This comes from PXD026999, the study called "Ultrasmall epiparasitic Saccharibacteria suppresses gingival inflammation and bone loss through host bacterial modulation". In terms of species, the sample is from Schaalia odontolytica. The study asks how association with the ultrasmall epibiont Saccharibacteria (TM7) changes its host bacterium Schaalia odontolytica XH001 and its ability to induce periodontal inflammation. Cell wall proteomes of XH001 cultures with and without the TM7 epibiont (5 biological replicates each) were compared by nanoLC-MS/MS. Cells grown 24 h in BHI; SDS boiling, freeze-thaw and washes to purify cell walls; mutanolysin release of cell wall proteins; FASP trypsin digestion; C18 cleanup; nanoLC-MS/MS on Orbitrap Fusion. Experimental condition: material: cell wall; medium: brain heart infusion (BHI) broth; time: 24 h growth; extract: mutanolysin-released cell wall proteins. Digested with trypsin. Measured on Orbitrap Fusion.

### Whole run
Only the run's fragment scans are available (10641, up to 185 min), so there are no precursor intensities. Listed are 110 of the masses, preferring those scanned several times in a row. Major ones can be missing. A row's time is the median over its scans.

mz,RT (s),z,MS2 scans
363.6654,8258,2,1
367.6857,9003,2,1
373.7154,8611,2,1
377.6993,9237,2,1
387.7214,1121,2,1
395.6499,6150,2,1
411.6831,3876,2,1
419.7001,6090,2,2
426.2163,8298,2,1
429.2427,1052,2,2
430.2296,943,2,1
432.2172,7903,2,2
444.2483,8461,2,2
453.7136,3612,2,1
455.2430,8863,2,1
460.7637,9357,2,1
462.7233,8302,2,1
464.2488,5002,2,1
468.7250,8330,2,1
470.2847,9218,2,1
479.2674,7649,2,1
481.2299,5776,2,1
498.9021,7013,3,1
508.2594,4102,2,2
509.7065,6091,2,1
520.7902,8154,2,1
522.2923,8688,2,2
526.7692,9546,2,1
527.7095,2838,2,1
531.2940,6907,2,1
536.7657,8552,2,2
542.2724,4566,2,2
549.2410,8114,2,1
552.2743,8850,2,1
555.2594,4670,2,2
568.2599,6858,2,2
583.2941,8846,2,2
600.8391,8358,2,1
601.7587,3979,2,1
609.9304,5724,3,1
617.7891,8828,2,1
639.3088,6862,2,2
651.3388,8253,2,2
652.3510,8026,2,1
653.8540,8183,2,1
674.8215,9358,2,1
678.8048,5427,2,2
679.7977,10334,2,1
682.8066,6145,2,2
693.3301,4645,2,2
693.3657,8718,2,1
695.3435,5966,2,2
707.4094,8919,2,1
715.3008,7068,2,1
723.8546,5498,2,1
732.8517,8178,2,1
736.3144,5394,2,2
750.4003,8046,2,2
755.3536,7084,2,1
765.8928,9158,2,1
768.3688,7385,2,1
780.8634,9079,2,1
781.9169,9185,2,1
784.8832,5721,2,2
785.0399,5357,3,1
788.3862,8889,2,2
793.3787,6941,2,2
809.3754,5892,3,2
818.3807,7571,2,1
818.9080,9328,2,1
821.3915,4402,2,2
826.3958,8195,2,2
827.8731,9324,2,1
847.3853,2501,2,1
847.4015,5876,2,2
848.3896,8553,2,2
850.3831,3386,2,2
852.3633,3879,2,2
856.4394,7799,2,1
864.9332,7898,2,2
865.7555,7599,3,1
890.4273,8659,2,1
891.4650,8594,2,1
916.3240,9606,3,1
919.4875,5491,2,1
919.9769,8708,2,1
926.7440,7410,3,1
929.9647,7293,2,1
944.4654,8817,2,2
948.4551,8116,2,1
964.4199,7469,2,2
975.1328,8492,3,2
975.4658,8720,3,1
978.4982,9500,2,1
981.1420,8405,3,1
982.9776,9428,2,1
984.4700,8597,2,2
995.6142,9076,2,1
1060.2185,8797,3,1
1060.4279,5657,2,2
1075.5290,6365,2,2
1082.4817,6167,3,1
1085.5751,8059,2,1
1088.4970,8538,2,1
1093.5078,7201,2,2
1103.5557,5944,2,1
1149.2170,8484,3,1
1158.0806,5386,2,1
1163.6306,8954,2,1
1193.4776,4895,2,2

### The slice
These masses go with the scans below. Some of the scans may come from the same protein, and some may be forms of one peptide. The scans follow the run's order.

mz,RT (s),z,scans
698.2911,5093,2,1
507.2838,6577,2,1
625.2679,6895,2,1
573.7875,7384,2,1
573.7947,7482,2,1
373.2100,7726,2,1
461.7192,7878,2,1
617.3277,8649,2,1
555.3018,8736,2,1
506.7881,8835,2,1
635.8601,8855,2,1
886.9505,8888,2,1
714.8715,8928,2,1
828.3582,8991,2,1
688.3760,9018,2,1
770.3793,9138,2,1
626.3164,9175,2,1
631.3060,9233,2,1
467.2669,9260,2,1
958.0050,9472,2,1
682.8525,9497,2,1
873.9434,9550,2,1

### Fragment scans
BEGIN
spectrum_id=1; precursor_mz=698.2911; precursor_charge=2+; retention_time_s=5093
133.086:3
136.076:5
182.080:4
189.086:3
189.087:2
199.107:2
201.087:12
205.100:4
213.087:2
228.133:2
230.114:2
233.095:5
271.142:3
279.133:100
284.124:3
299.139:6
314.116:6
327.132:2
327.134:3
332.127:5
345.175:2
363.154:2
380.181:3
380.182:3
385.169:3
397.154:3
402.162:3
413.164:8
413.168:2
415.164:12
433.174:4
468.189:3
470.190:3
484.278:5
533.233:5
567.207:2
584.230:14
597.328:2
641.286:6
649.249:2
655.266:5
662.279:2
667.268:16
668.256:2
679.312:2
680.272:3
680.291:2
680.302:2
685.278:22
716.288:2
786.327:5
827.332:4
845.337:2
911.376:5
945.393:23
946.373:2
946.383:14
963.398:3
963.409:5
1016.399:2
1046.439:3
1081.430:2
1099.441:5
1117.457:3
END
Match: EAMTPDAEGNTPY (0.99)
Source protein: Alpha-D-glucose phosphate-specific phosphoglucomutase (FOC40_01995, A0A857A8E2)
Interpreted peaks: 182.080 is y1; 279.133 is y2; 380.182 is y3; 680.291 is y6; 963.409 is y9; 201.087 is b2; 332.127 is b3; 433.174 is b4; 716.288 is b7; 845.337 is b8; 1016.399 is b10; 1117.457 is b11; 533.233 is y5-18; 662.279 is y6-18; 945.393 is y9-18; 946.383 is y9-17; 1046.439 is y10-18; 314.116 is b3-18; 415.164 is b4-18; 827.332 is b8-18; 1099.441 is b11-18; 199.107 is internal-TP; 205.100 is internal-MT-28; 213.087 is internal-PD; 233.095 is internal-MT; 284.124 is internal-PDA; 385.169 is internal-TPDA; 402.162 is internal-EGNT; 413.168 is internal-PDAE; 470.190 is internal-PDAEG; 584.230 is internal-PDAEGN; 136.076 is imm. Y

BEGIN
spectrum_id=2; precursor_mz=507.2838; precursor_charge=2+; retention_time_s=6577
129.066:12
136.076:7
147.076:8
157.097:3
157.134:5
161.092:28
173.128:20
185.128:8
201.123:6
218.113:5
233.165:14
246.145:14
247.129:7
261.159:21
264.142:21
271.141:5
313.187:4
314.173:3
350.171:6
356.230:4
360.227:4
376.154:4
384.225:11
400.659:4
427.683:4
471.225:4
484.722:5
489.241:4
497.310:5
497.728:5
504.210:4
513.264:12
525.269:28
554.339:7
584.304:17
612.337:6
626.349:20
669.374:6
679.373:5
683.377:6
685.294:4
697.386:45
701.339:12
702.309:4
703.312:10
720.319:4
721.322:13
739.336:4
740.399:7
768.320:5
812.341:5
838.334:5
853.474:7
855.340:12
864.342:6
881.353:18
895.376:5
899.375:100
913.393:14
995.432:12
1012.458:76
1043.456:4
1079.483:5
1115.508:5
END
Match: IAAGAIEAVGAA (0.99)
Source protein: Methionine aminopeptidase (map_1, A0A2X0UH90)
Interpreted peaks: 161.092 is y2; 218.113 is y3; 185.128 is b2; 313.187 is b4; 384.225 is b5; 497.310 is b6; 626.349 is b7; 697.386 is b8; 853.474 is b10; 612.337 is y7-18; 683.377 is y8-18; 740.399 is y9-18; 679.373 is b8-18; 157.134 is a2; 356.230 is a5; 271.141 is internal-AAGA; 314.173 is internal-AIE

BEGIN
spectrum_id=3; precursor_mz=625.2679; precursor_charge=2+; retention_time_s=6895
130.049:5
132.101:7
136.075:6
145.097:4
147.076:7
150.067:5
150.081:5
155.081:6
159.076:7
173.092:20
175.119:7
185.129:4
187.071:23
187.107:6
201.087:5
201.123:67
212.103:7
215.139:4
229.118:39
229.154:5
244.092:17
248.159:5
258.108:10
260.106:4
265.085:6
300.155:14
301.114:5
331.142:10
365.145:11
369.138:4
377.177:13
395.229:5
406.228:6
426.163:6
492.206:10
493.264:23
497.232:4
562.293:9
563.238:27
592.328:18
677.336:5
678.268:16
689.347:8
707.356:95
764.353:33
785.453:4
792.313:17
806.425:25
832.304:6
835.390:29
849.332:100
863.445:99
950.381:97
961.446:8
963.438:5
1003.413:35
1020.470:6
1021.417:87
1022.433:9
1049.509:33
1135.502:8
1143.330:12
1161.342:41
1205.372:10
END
Match: DIATGNDADSDR (0.99)
Source protein: Alpha-D-glucose phosphate-specific phosphoglucomutase (FOC40_01995, A0A857A8E2)
Interpreted peaks: 175.119 is y1; 377.177 is y3; 492.206 is y4; 563.238 is y5; 678.268 is y6; 792.313 is y7; 849.332 is y8; 950.381 is y9; 1021.417 is y10; 229.118 is b2; 300.155 is b3; 832.304 is y8-17; 1003.413 is y10-18; 201.123 is a2; 145.097 is internal-AT-28; 155.081 is internal-AT-18; 159.076 is internal-TG; 173.092 is internal-AT; 185.129 is internal-IA; 187.071 is internal-DA; 301.114 is internal-NDA

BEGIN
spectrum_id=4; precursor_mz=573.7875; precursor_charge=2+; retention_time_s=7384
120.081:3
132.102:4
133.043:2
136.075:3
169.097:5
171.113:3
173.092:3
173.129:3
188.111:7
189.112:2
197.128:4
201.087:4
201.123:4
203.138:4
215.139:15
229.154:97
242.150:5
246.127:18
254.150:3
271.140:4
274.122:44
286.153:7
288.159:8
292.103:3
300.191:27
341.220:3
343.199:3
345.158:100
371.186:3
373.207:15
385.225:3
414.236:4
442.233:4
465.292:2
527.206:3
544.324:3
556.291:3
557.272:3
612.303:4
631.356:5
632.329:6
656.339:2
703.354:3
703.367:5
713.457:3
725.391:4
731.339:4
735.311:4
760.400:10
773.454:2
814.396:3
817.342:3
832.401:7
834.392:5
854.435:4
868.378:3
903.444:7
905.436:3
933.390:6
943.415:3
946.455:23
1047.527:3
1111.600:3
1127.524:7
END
Match: VTGEESAAQVR (0.55) / something unlisted (0.45)
Source protein: DNA repair protein RadA (radA, A0A857ACH8), if the peptide is right
Interpreted peaks: 544.324 is y5; 631.356 is y6; 760.400 is y7; 946.455 is y9; 1047.527 is y10; 201.123 is b2; 385.225 is y3-17; 173.129 is a2

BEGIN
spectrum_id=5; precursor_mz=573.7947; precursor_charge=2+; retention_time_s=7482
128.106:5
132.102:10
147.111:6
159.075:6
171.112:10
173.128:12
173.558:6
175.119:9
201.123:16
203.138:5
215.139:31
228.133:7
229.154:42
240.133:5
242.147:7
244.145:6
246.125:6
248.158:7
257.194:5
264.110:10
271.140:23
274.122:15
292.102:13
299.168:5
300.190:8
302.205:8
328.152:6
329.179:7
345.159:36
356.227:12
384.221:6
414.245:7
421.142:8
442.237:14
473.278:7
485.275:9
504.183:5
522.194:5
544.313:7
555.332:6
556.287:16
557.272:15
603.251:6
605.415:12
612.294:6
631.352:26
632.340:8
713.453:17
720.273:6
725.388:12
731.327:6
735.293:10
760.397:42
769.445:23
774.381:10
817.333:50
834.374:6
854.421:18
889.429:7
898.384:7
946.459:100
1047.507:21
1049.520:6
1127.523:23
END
Match: VTGEESAAQVR (0.99)
Source protein: DNA repair protein RadA (radA, A0A857ACH8)
Interpreted peaks: 175.119 is y1; 473.278 is y4; 544.313 is y5; 631.352 is y6; 760.397 is y7; 889.429 is y8; 946.459 is y9; 1047.507 is y10; 201.123 is b2; 603.251 is b6; 240.133 is b3-18; 173.128 is a2; 271.140 is internal-AAQ

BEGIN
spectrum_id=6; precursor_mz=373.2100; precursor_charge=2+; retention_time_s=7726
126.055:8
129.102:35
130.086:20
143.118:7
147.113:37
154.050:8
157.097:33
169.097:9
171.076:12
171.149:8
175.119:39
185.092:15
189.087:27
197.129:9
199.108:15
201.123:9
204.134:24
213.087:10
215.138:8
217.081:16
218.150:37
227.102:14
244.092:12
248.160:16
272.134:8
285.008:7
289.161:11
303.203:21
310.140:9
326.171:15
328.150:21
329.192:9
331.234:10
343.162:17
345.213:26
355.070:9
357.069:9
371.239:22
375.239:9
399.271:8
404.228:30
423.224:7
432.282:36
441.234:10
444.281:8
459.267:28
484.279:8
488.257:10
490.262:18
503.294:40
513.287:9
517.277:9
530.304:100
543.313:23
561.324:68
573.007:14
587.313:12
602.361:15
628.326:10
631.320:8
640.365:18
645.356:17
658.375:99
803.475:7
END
Match: SPETIAK (0.99)
Source protein: Methionine aminopeptidase (map_1, A0A2X0UH90)
Interpreted peaks: 147.113 is y1; 218.150 is y2; 331.234 is y3; 432.282 is y4; 561.324 is y5; 658.375 is y6; 185.092 is b2; 129.102 is y1-18; 130.086 is y1-17; 201.123 is y2-17; 543.313 is y5-18; 640.365 is y6-18; 157.097 is a2; 310.140 is internal-PET-18; 328.150 is internal-PET; 441.234 is internal-PETI

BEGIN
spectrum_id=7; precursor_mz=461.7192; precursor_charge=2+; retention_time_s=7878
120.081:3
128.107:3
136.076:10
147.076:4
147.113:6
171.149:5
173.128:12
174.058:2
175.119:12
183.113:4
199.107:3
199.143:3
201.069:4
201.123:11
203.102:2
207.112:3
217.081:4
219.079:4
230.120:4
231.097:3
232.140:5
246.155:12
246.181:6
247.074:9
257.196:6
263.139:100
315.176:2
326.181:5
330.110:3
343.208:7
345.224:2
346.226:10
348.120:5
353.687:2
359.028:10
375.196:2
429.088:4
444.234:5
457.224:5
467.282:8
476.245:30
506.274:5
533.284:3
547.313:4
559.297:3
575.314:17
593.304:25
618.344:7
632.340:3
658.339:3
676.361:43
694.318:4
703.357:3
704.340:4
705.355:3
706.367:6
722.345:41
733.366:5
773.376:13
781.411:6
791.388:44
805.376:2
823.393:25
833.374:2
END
Match: MDTVTEAR (0.99)
Source protein: Inosine-5'-monophosphate dehydrogenase (guaB, A0A2I1I1G2)
Interpreted peaks: 175.119 is y1; 246.155 is y2; 375.196 is y3; 476.245 is y4; 575.314 is y5; 676.361 is y6; 791.388 is y7; 247.074 is b2; 348.120 is b3; 773.376 is y7-18; 330.110 is b3-18; 219.079 is a2

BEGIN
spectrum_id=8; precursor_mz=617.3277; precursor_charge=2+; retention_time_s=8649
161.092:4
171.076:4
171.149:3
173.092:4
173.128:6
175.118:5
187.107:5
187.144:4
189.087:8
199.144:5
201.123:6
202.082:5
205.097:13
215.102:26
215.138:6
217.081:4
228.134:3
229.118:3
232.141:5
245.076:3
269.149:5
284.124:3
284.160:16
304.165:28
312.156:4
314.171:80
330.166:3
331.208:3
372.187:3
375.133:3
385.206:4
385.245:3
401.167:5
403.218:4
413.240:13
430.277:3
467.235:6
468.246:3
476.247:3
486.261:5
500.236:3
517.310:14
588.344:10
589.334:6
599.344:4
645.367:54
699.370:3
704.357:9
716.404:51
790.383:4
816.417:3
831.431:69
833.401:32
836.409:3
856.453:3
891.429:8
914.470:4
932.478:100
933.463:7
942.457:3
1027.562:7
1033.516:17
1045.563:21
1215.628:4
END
Match: STLTDAGASVVGR (0.99)
Source protein: Copper transporter (FOC40_06520, A0A857AAN6)
Interpreted peaks: 175.118 is y1; 232.141 is y2; 331.208 is y3; 430.277 is y4; 517.310 is y5; 588.344 is y6; 645.367 is y7; 716.404 is y8; 831.431 is y9; 932.478 is y10; 1045.563 is y11; 189.087 is b2; 403.218 is b4; 914.470 is y10-18; 1027.562 is y11-18; 171.076 is b2-18; 284.160 is b3-18; 385.206 is b4-18; 500.236 is b5-18; 161.092 is a2; 171.149 is internal-VV-28; 187.107 is internal-SV; 187.144 is internal-TL-28; 199.144 is internal-VV; 215.138 is internal-TL; 217.081 is internal-TD; 312.156 is internal-LTD-18; 330.166 is internal-LTD

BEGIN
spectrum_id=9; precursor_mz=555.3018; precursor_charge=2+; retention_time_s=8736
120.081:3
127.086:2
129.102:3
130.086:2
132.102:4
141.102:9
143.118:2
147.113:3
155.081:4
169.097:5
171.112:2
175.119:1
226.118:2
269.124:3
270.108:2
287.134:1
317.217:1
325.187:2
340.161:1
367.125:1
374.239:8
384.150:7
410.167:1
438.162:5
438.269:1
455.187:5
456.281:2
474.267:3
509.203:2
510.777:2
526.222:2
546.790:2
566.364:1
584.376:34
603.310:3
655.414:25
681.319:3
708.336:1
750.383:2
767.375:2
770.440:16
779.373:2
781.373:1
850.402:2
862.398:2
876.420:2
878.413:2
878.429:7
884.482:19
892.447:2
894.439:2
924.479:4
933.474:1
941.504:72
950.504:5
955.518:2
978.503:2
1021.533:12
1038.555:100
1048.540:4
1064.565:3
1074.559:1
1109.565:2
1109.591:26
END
Match: APGNDAPIGGLK (0.99)
Source protein: Alpha-D-glucose phosphate-specific phosphoglucomutase (FOC40_01995, A0A857A8E2)
Interpreted peaks: 147.113 is y1; 317.217 is y3; 374.239 is y4; 584.376 is y6; 655.414 is y7; 770.440 is y8; 884.482 is y9; 941.504 is y10; 1038.555 is y11; 169.097 is b2; 226.118 is b3; 340.161 is b4; 455.187 is b5; 526.222 is b6; 850.402 is b10; 129.102 is y1-18; 130.086 is y1-17; 924.479 is y10-17; 1021.533 is y11-17; 510.777 is y11-18^2; 438.162 is b5-17; 509.203 is b6-17; 141.102 is a2; 546.790 is prec-17^2; 1109.591 is prec; 127.086 is internal-PG-28; 143.118 is internal-IG-28; 155.081 is internal-PG; 171.112 is internal-IG; 269.124 is internal-PGN; 325.187 is internal-PIGG; 384.150 is internal-PGND; 438.269 is internal-PIGGL

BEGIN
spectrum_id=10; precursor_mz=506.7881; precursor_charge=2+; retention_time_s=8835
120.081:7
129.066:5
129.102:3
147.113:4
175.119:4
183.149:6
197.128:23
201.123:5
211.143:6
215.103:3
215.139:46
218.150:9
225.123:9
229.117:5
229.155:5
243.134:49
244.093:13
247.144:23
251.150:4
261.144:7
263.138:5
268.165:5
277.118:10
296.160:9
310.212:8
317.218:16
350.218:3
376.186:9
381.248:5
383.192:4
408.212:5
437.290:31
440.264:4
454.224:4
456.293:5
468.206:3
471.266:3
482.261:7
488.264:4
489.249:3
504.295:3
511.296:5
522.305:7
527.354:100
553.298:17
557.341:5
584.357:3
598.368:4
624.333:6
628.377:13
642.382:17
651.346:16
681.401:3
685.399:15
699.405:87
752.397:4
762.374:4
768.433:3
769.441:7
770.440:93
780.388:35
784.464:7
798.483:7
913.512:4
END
Match: ELAGDPIVAK (0.99)
Source protein: Alpha-D-glucose phosphate-specific phosphoglucomutase (FOC40_01995, A0A857A8E2)
Interpreted peaks: 147.113 is y1; 218.150 is y2; 317.218 is y3; 527.354 is y5; 642.382 is y6; 699.405 is y7; 770.440 is y8; 243.134 is b2; 129.102 is y1-18; 201.123 is y2-17; 225.123 is b2-18; 296.160 is b3-18; 468.206 is b5-18; 215.139 is a2; 129.066 is internal-AG; 183.149 is internal-PI-28; 211.143 is internal-PI; 244.093 is internal-AGD; 310.212 is internal-PIV; 381.248 is internal-PIVA; 383.192 is internal-GDPI

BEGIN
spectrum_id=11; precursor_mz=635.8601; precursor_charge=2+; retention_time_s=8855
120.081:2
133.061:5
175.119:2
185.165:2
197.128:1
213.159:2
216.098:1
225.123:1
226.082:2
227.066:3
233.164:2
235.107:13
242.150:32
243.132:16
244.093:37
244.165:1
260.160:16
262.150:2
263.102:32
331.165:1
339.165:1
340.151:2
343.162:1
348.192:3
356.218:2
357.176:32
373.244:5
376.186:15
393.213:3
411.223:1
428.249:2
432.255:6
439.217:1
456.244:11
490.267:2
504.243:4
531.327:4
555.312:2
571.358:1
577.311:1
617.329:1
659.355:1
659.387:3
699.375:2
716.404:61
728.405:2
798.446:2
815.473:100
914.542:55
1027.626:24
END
Match: DQLVVGQVGISR (0.99)
Source protein: Inosine-5'-monophosphate dehydrogenase (guaB, A0A2I1I1G2)
Interpreted peaks: 175.119 is y1; 262.150 is y2; 432.255 is y4; 531.327 is y5; 659.387 is y6; 716.404 is y7; 815.473 is y8; 914.542 is y9; 1027.626 is y10; 244.093 is b2; 357.176 is b3; 456.244 is b4; 555.312 is b5; 699.375 is y7-17; 798.446 is y8-17; 226.082 is b2-18; 227.066 is b2-17; 339.165 is b3-18; 340.151 is b3-17; 439.217 is b4-17; 216.098 is a2; 428.249 is a4; 185.165 is internal-LV-28; 213.159 is internal-LV; 242.150 is internal-QL

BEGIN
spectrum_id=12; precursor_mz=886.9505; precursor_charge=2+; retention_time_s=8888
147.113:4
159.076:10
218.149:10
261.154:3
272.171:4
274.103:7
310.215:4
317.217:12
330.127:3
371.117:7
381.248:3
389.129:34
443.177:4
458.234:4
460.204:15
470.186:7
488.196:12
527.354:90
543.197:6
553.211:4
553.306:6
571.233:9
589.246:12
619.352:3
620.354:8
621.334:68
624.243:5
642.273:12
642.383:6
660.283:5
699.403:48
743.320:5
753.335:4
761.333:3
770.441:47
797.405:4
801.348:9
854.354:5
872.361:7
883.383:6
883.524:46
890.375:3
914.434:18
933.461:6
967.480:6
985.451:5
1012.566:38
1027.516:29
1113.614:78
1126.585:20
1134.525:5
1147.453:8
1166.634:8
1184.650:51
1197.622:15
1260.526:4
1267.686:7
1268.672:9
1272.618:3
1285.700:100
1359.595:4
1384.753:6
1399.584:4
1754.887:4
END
Compared with scan 10, the neutral mass is about 760.32 Da heavier. Shared peaks include scan 10's y1, y2, y3, y5, y6, y7 and y8.
Match: SADDVTATELAGDPIVAK (0.99)
Source protein: Alpha-D-glucose phosphate-specific phosphoglucomutase (FOC40_01995, A0A857A8E2)
Interpreted peaks: 147.113 is y1; 218.149 is y2; 317.217 is y3; 527.354 is y5; 642.383 is y6; 699.403 is y7; 770.441 is y8; 883.524 is y9; 1012.566 is y10; 1113.614 is y11; 1184.650 is y12; 1285.700 is y13; 159.076 is b2; 274.103 is b3; 389.129 is b4; 488.196 is b5; 589.246 is b6; 660.283 is b7; 761.333 is b8; 890.375 is b9; 1166.634 is y12-18; 1267.686 is y13-18; 1268.672 is y13-17; 371.117 is b4-18; 470.186 is b5-18; 571.233 is b6-18; 642.273 is b7-18; 743.320 is b8-18; 872.361 is b9-18; 985.451 is b10-18; 460.204 is a5; 310.215 is internal-PIV; 330.127 is internal-DDV; 381.248 is internal-PIVA

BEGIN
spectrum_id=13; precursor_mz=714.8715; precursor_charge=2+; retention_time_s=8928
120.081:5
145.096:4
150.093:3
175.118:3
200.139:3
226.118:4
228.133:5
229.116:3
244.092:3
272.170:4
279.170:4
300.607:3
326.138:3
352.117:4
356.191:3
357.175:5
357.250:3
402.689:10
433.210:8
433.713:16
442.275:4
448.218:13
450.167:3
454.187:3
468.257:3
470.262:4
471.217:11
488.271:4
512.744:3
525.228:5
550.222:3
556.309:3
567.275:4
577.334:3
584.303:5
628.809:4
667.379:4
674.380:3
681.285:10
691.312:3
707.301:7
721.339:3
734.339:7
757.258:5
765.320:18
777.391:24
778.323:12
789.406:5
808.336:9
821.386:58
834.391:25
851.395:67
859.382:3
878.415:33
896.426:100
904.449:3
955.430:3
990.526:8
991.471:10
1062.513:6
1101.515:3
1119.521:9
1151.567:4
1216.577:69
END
Match: VLPGASDDDVTAIR (0.99)
Source protein: Copper transporter (FOC40_06520, A0A857AAN6)
Interpreted peaks: 175.118 is y1; 674.380 is y6; 789.406 is y7; 991.471 is y9; 1062.513 is y10; 1119.521 is y11; 1216.577 is y12; 442.275 is y4-18; 1101.515 is y11-18

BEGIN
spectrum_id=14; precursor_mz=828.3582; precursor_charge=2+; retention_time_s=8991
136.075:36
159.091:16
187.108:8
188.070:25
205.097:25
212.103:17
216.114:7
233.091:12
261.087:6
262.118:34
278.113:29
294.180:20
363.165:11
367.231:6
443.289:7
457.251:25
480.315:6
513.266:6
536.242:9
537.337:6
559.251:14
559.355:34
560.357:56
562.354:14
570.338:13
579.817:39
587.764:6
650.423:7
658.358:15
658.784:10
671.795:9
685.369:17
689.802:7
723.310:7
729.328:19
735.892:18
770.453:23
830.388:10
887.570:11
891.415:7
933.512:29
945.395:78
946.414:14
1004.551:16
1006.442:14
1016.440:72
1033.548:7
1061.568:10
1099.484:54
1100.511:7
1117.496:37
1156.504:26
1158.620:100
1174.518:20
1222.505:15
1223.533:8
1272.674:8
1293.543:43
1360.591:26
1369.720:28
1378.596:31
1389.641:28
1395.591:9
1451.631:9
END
Match: YNPPHGGPADTDATGW (0.99)
Source protein: Alpha-D-glucose phosphate-specific phosphoglucomutase (FOC40_01995, A0A857A8E2)
Interpreted peaks: 205.097 is y1; 262.118 is y2; 363.165 is y3; 1378.596 is y14; 689.802 is y14^2; 278.113 is b2; 723.310 is b7; 891.415 is b9; 1006.442 is b10; 1222.505 is b12; 1293.543 is b13; 1451.631 is b15; 1360.591 is y14-18; 261.087 is b2-17; 212.103 is internal-GGP; 136.075 is imm. Y; 159.091 is imm. W

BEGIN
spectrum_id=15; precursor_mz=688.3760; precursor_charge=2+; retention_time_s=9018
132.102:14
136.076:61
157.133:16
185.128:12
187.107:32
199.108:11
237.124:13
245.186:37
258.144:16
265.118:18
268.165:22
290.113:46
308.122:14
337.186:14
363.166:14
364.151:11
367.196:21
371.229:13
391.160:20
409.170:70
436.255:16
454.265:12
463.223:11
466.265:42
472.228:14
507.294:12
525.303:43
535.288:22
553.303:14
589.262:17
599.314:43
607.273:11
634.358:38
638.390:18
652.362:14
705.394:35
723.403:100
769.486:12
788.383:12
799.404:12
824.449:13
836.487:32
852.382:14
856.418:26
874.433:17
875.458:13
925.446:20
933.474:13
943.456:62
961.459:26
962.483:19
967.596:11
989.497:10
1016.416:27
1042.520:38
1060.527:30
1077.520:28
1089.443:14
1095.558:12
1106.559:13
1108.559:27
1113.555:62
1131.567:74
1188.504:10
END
Match: GSYTPTPAVSVAIL (0.99)
Source protein: Alpha-D-glucose phosphate-specific phosphoglucomutase (FOC40_01995, A0A857A8E2)
Interpreted peaks: 132.102 is y1; 245.186 is y2; 769.486 is y8; 967.596 is y10; 308.122 is b3; 409.170 is b4; 607.273 is b6; 874.433 is b9; 961.459 is b10; 1060.527 is b11; 1131.567 is b12; 290.113 is b3-18; 391.160 is b4-18; 589.262 is b6-18; 856.418 is b9-18; 943.456 is b10-18; 1042.520 is b11-18; 1113.555 is b12-18; 157.133 is internal-AI-28; 185.128 is internal-AI; 187.107 is internal-VS; 199.108 is internal-TP; 237.124 is internal-YT-28; 258.144 is internal-AVS; 265.118 is internal-YT; 268.165 is internal-PAV; 367.196 is internal-PTPA; 371.229 is internal-SVAI; 454.265 is internal-PAVSV; 466.265 is internal-PTPAV; 525.303 is internal-PAVSVA; 136.076 is imm. Y

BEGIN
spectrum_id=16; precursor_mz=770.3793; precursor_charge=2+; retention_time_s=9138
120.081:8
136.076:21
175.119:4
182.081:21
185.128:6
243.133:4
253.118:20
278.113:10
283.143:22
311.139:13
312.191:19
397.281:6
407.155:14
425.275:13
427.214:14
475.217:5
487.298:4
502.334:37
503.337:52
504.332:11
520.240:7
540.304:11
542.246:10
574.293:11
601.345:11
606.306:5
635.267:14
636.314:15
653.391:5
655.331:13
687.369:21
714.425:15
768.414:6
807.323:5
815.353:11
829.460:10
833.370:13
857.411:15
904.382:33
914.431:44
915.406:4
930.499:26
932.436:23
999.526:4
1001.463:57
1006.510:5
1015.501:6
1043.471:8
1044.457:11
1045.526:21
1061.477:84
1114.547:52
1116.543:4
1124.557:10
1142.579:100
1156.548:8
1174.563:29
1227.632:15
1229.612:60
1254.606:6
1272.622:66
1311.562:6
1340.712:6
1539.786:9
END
Match: YFSPDTDLNALQR (0.99)
Source protein: Protein of uncharacterized function (DUF3073) (NCTC9935_00916, A0A2X0TZU7)
Interpreted peaks: 175.119 is y1; 487.298 is y4; 601.345 is y5; 714.425 is y6; 930.499 is y8; 1045.526 is y9; 1142.579 is y10; 1229.612 is y11; 311.139 is b2; 606.306 is y11-18^2; 283.143 is a2; 542.246 is internal-PDTDL; 120.081 is imm. F; 136.076 is imm. Y

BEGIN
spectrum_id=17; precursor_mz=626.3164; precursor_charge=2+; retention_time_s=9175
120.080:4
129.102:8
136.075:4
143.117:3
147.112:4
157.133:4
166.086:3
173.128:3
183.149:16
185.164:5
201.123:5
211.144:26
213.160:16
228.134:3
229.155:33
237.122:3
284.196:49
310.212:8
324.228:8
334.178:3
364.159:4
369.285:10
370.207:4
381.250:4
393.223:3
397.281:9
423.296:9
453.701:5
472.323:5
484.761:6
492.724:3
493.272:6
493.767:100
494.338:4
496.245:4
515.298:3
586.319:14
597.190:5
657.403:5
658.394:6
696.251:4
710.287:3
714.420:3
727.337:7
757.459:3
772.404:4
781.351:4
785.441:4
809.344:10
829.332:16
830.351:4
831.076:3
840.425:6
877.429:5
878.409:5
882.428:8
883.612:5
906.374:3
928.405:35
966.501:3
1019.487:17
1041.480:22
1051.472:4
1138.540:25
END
Match: LPIVDDNDHLT (0.99)
Source protein: Inosine-5'-monophosphate dehydrogenase (guaB, A0A2I1I1G2)
Interpreted peaks: 370.207 is y3; 829.332 is y7; 928.405 is y8; 1041.480 is y9; 1138.540 is y10; 211.144 is b2; 324.228 is b3; 423.296 is b4; 882.428 is b8; 1019.487 is b9; 183.149 is a2; 310.212 is internal-PIV

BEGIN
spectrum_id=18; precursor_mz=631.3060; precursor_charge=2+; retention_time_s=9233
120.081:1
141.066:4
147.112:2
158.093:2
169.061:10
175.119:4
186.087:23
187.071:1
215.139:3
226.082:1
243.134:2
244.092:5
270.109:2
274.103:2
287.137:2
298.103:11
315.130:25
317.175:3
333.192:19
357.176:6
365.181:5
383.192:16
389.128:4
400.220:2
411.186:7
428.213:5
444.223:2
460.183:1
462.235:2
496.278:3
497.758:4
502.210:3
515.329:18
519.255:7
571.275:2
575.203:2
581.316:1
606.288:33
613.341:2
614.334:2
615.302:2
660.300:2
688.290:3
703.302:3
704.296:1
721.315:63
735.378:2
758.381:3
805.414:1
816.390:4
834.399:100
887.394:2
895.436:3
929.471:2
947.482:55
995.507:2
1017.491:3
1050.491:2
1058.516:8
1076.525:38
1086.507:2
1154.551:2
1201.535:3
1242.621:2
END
Match: ANELLDSGEWK (0.99)
Source protein: Alpha-D-glucose phosphate-specific phosphoglucomutase (FOC40_01995, A0A857A8E2)
Interpreted peaks: 147.112 is y1; 333.192 is y2; 462.235 is y3; 519.255 is y4; 606.288 is y5; 721.315 is y6; 834.399 is y7; 947.482 is y8; 1076.525 is y9; 186.087 is b2; 315.130 is b3; 428.213 is b4; 444.223 is y3-18; 703.302 is y6-18; 816.390 is y7-18; 929.471 is y8-18; 1058.516 is y9-18; 169.061 is b2-17; 298.103 is b3-17; 411.186 is b4-17; 158.093 is a2; 287.137 is a3; 400.220 is a4; 187.071 is internal-GE; 215.139 is internal-EL-28; 226.082 is internal-NE-18; 243.134 is internal-EL; 244.092 is internal-NE; 274.103 is internal-SGE; 357.176 is internal-NEL; 389.128 is internal-DSGE; 460.183 is internal-SGEW

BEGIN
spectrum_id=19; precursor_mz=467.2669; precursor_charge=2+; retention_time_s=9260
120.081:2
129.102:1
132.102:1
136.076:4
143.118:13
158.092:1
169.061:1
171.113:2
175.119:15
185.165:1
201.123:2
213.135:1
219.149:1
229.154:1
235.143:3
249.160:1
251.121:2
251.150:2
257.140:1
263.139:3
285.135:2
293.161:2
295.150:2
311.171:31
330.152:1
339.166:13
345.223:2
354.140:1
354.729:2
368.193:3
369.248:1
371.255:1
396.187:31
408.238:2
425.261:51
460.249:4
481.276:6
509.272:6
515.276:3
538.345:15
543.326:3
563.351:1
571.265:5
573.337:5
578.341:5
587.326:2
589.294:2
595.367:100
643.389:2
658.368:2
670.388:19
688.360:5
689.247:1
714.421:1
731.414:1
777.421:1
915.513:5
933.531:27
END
Match: (pyro)-QGGIGILHR (0.99)
Source protein: Inosine-5'-monophosphate dehydrogenase (guaB, A0A2I1I1G2)
Interpreted peaks: 175.119 is y1; 425.261 is y3; 538.345 is y4; 595.367 is y5; 354.729 is y6^2; 169.061 is b2; 339.166 is b4; 396.187 is b5; 509.272 is b6; 158.092 is y1-17; 295.150 is y2-17; 408.238 is y3-17; 578.341 is y5-17; 311.171 is a4; 368.193 is a5; 481.276 is a6; 933.531 is prec; 143.118 is internal-GI-28; 171.113 is internal-GI; 251.150 is internal-LH

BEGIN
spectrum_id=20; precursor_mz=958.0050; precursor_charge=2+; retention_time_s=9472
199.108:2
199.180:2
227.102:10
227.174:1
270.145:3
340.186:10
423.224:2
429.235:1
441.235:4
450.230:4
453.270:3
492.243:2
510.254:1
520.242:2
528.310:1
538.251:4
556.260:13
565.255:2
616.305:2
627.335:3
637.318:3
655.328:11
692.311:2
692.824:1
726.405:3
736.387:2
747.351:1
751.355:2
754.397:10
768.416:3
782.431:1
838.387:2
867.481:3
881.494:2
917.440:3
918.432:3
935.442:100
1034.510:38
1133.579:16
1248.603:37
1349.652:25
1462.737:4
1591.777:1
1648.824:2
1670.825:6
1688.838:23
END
Match: LLPELTDVVPSSVDTSSR (0.99)
Source protein: Inosine-5'-monophosphate dehydrogenase (guaB, A0A2I1I1G2)
Interpreted peaks: 450.230 is y4; 565.255 is y5; 751.355 is y7; 838.387 is y8; 935.442 is y9; 1034.510 is y10; 1133.579 is y11; 1248.603 is y12; 1349.652 is y13; 1462.737 is y14; 1591.777 is y15; 1688.838 is y16; 227.174 is b2; 453.270 is b4; 782.431 is b7; 881.494 is b8; 917.440 is y9-18; 1670.825 is y16-18; 199.180 is a2; 199.108 is internal-PE-28; 227.102 is internal-PE; 340.186 is internal-LPE; 429.235 is internal-LTDV; 441.235 is internal-PELT; 556.260 is internal-PELTD; 655.328 is internal-PELTDV

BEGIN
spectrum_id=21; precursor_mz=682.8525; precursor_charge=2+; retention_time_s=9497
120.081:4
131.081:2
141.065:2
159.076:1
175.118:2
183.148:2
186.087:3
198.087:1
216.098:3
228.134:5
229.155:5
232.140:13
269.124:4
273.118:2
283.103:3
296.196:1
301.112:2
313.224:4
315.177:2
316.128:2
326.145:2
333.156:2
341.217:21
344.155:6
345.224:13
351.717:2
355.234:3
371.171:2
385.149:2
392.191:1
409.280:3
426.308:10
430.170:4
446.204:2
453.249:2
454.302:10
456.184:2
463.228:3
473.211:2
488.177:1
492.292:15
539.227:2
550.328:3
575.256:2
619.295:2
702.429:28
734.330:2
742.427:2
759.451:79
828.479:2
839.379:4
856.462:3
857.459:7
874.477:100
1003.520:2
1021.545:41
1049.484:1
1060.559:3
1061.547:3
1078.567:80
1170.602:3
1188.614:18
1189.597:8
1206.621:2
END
Match: ASQGFN(deam)GPLFIGR (0.99)
Source protein: Alpha-D-glucose phosphate-specific phosphoglucomutase (FOC40_01995, A0A857A8E2)
Interpreted peaks: 175.118 is y1; 232.140 is y2; 345.224 is y3; 492.292 is y4; 702.429 is y6; 351.717 is y6^2; 759.451 is y7; 874.477 is y8; 1021.545 is y9; 1078.567 is y10; 1206.621 is y11; 159.076 is b2; 344.155 is b4; 742.427 is y7-17; 1061.547 is y10-17; 1189.597 is y11-17; 141.065 is b2-18; 269.124 is b3-18; 326.145 is b4-18; 473.211 is b5-18; 131.081 is a2; 186.087 is internal-QG; 198.087 is internal-SQ-18; 216.098 is internal-SQ; 273.118 is internal-SQG; 333.156 is internal-QGF; 120.081 is imm. F

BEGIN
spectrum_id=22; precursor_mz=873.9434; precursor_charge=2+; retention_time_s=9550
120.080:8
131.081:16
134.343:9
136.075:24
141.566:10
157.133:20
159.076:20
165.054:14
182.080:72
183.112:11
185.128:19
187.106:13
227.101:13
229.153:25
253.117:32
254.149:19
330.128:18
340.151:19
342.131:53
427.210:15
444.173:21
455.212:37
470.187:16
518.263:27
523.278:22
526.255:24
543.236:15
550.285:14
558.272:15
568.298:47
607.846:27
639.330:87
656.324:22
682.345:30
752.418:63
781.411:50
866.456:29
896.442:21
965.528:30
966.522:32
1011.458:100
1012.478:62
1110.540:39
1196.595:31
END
Match: ALPEDLINVDDVISAY (0.99)
Source protein: Alpha-D-glucose phosphate-specific phosphoglucomutase (FOC40_01995, A0A857A8E2)
Interpreted peaks: 182.080 is y1; 253.117 is y2; 340.151 is y3; 185.128 is b2; 526.255 is b5; 639.330 is b6; 752.418 is b7; 866.456 is b8; 965.528 is b9; 157.133 is a2; 330.128 is internal-VDD; 342.131 is internal-PED; 444.173 is internal-NVDD; 455.212 is internal-LPED; 568.298 is internal-PEDLI; 136.075 is imm. Y

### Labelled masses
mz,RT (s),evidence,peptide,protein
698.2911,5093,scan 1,EAMTPDAEGNTPY,Alpha-D-glucose phosphate-specific phosphoglucomutase (A0A857A8E2)
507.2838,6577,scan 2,IAAGAIEAVGAA,Methionine aminopeptidase (A0A2X0UH90)
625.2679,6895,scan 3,DIATGNDADSDR,Alpha-D-glucose phosphate-specific phosphoglucomutase (A0A857A8E2)
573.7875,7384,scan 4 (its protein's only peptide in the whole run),VTGEESAAQVR (uncertain),"radA, if the peptide is right (rests on one peptide)"
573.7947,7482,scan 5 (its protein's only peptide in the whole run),VTGEESAAQVR,radA (rests on one peptide)
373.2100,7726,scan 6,SPETIAK,Methionine aminopeptidase (A0A2X0UH90)
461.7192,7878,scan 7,MDTVTEAR,guaB
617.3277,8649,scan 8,STLTDAGASVVGR,Copper transporter (A0A857AAN6)
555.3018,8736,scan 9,APGNDAPIGGLK,Alpha-D-glucose phosphate-specific phosphoglucomutase (A0A857A8E2)
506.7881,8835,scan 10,ELAGDPIVAK,Alpha-D-glucose phosphate-specific phosphoglucomutase (A0A857A8E2)
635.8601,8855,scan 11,DQLVVGQVGISR,guaB
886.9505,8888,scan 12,SADDVTATELAGDPIVAK,Alpha-D-glucose phosphate-specific phosphoglucomutase (A0A857A8E2)
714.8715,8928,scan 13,VLPGASDDDVTAIR,Copper transporter (A0A857AAN6)
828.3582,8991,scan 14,YNPPHGGPADTDATGW,Alpha-D-glucose phosphate-specific phosphoglucomutase (A0A857A8E2)
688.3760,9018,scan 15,GSYTPTPAVSVAIL,Alpha-D-glucose phosphate-specific phosphoglucomutase (A0A857A8E2)
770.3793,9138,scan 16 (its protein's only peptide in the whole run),YFSPDTDLNALQR,Protein of uncharacterized function (DUF3073) (A0A2X0TZU7) (rests on one peptide)
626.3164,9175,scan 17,LPIVDDNDHLT,guaB
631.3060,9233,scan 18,ANELLDSGEWK,Alpha-D-glucose phosphate-specific phosphoglucomutase (A0A857A8E2)
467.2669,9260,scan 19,(pyro)-QGGIGILHR,guaB
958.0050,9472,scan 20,LLPELTDVVPSSVDTSSR,guaB
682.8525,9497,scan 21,ASQGFN(deam)GPLFIGR,Alpha-D-glucose phosphate-specific phosphoglucomutase (A0A857A8E2)
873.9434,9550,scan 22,ALPEDLINVDDVISAY,Alpha-D-glucose phosphate-specific phosphoglucomutase (A0A857A8E2)

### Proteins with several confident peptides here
- Scans 1, 3, 9, 10, 12, 14, 15, 18, 21 and 22: 10 peptides of Alpha-D-glucose phosphate-specific phosphoglucomutase (FOC40_01995, A0A857A8E2). These scans cover residues 9-24, 71-83, 113-126, 162-177, 182-192, 298-322, 477-494 and 498-509 of its 558 residues.
- Scans 2 and 6: 2 peptides of Methionine aminopeptidase (map_1, A0A2X0UH90). These scans cover residues 51-57 and 64-75 of its 294 residues.
- Scans 7, 11, 17, 19 and 20: 5 peptides of Inosine-5'-monophosphate dehydrogenase (guaB, A0A2I1I1G2). These scans cover residues 22-39, 55-62, 70-78, 166-177 and 192-202 of its 507 residues.
- Scans 8 and 13: 2 peptides of Copper transporter (FOC40_06520, A0A857AAN6). These scans cover residues 82-108 of its 297 residues.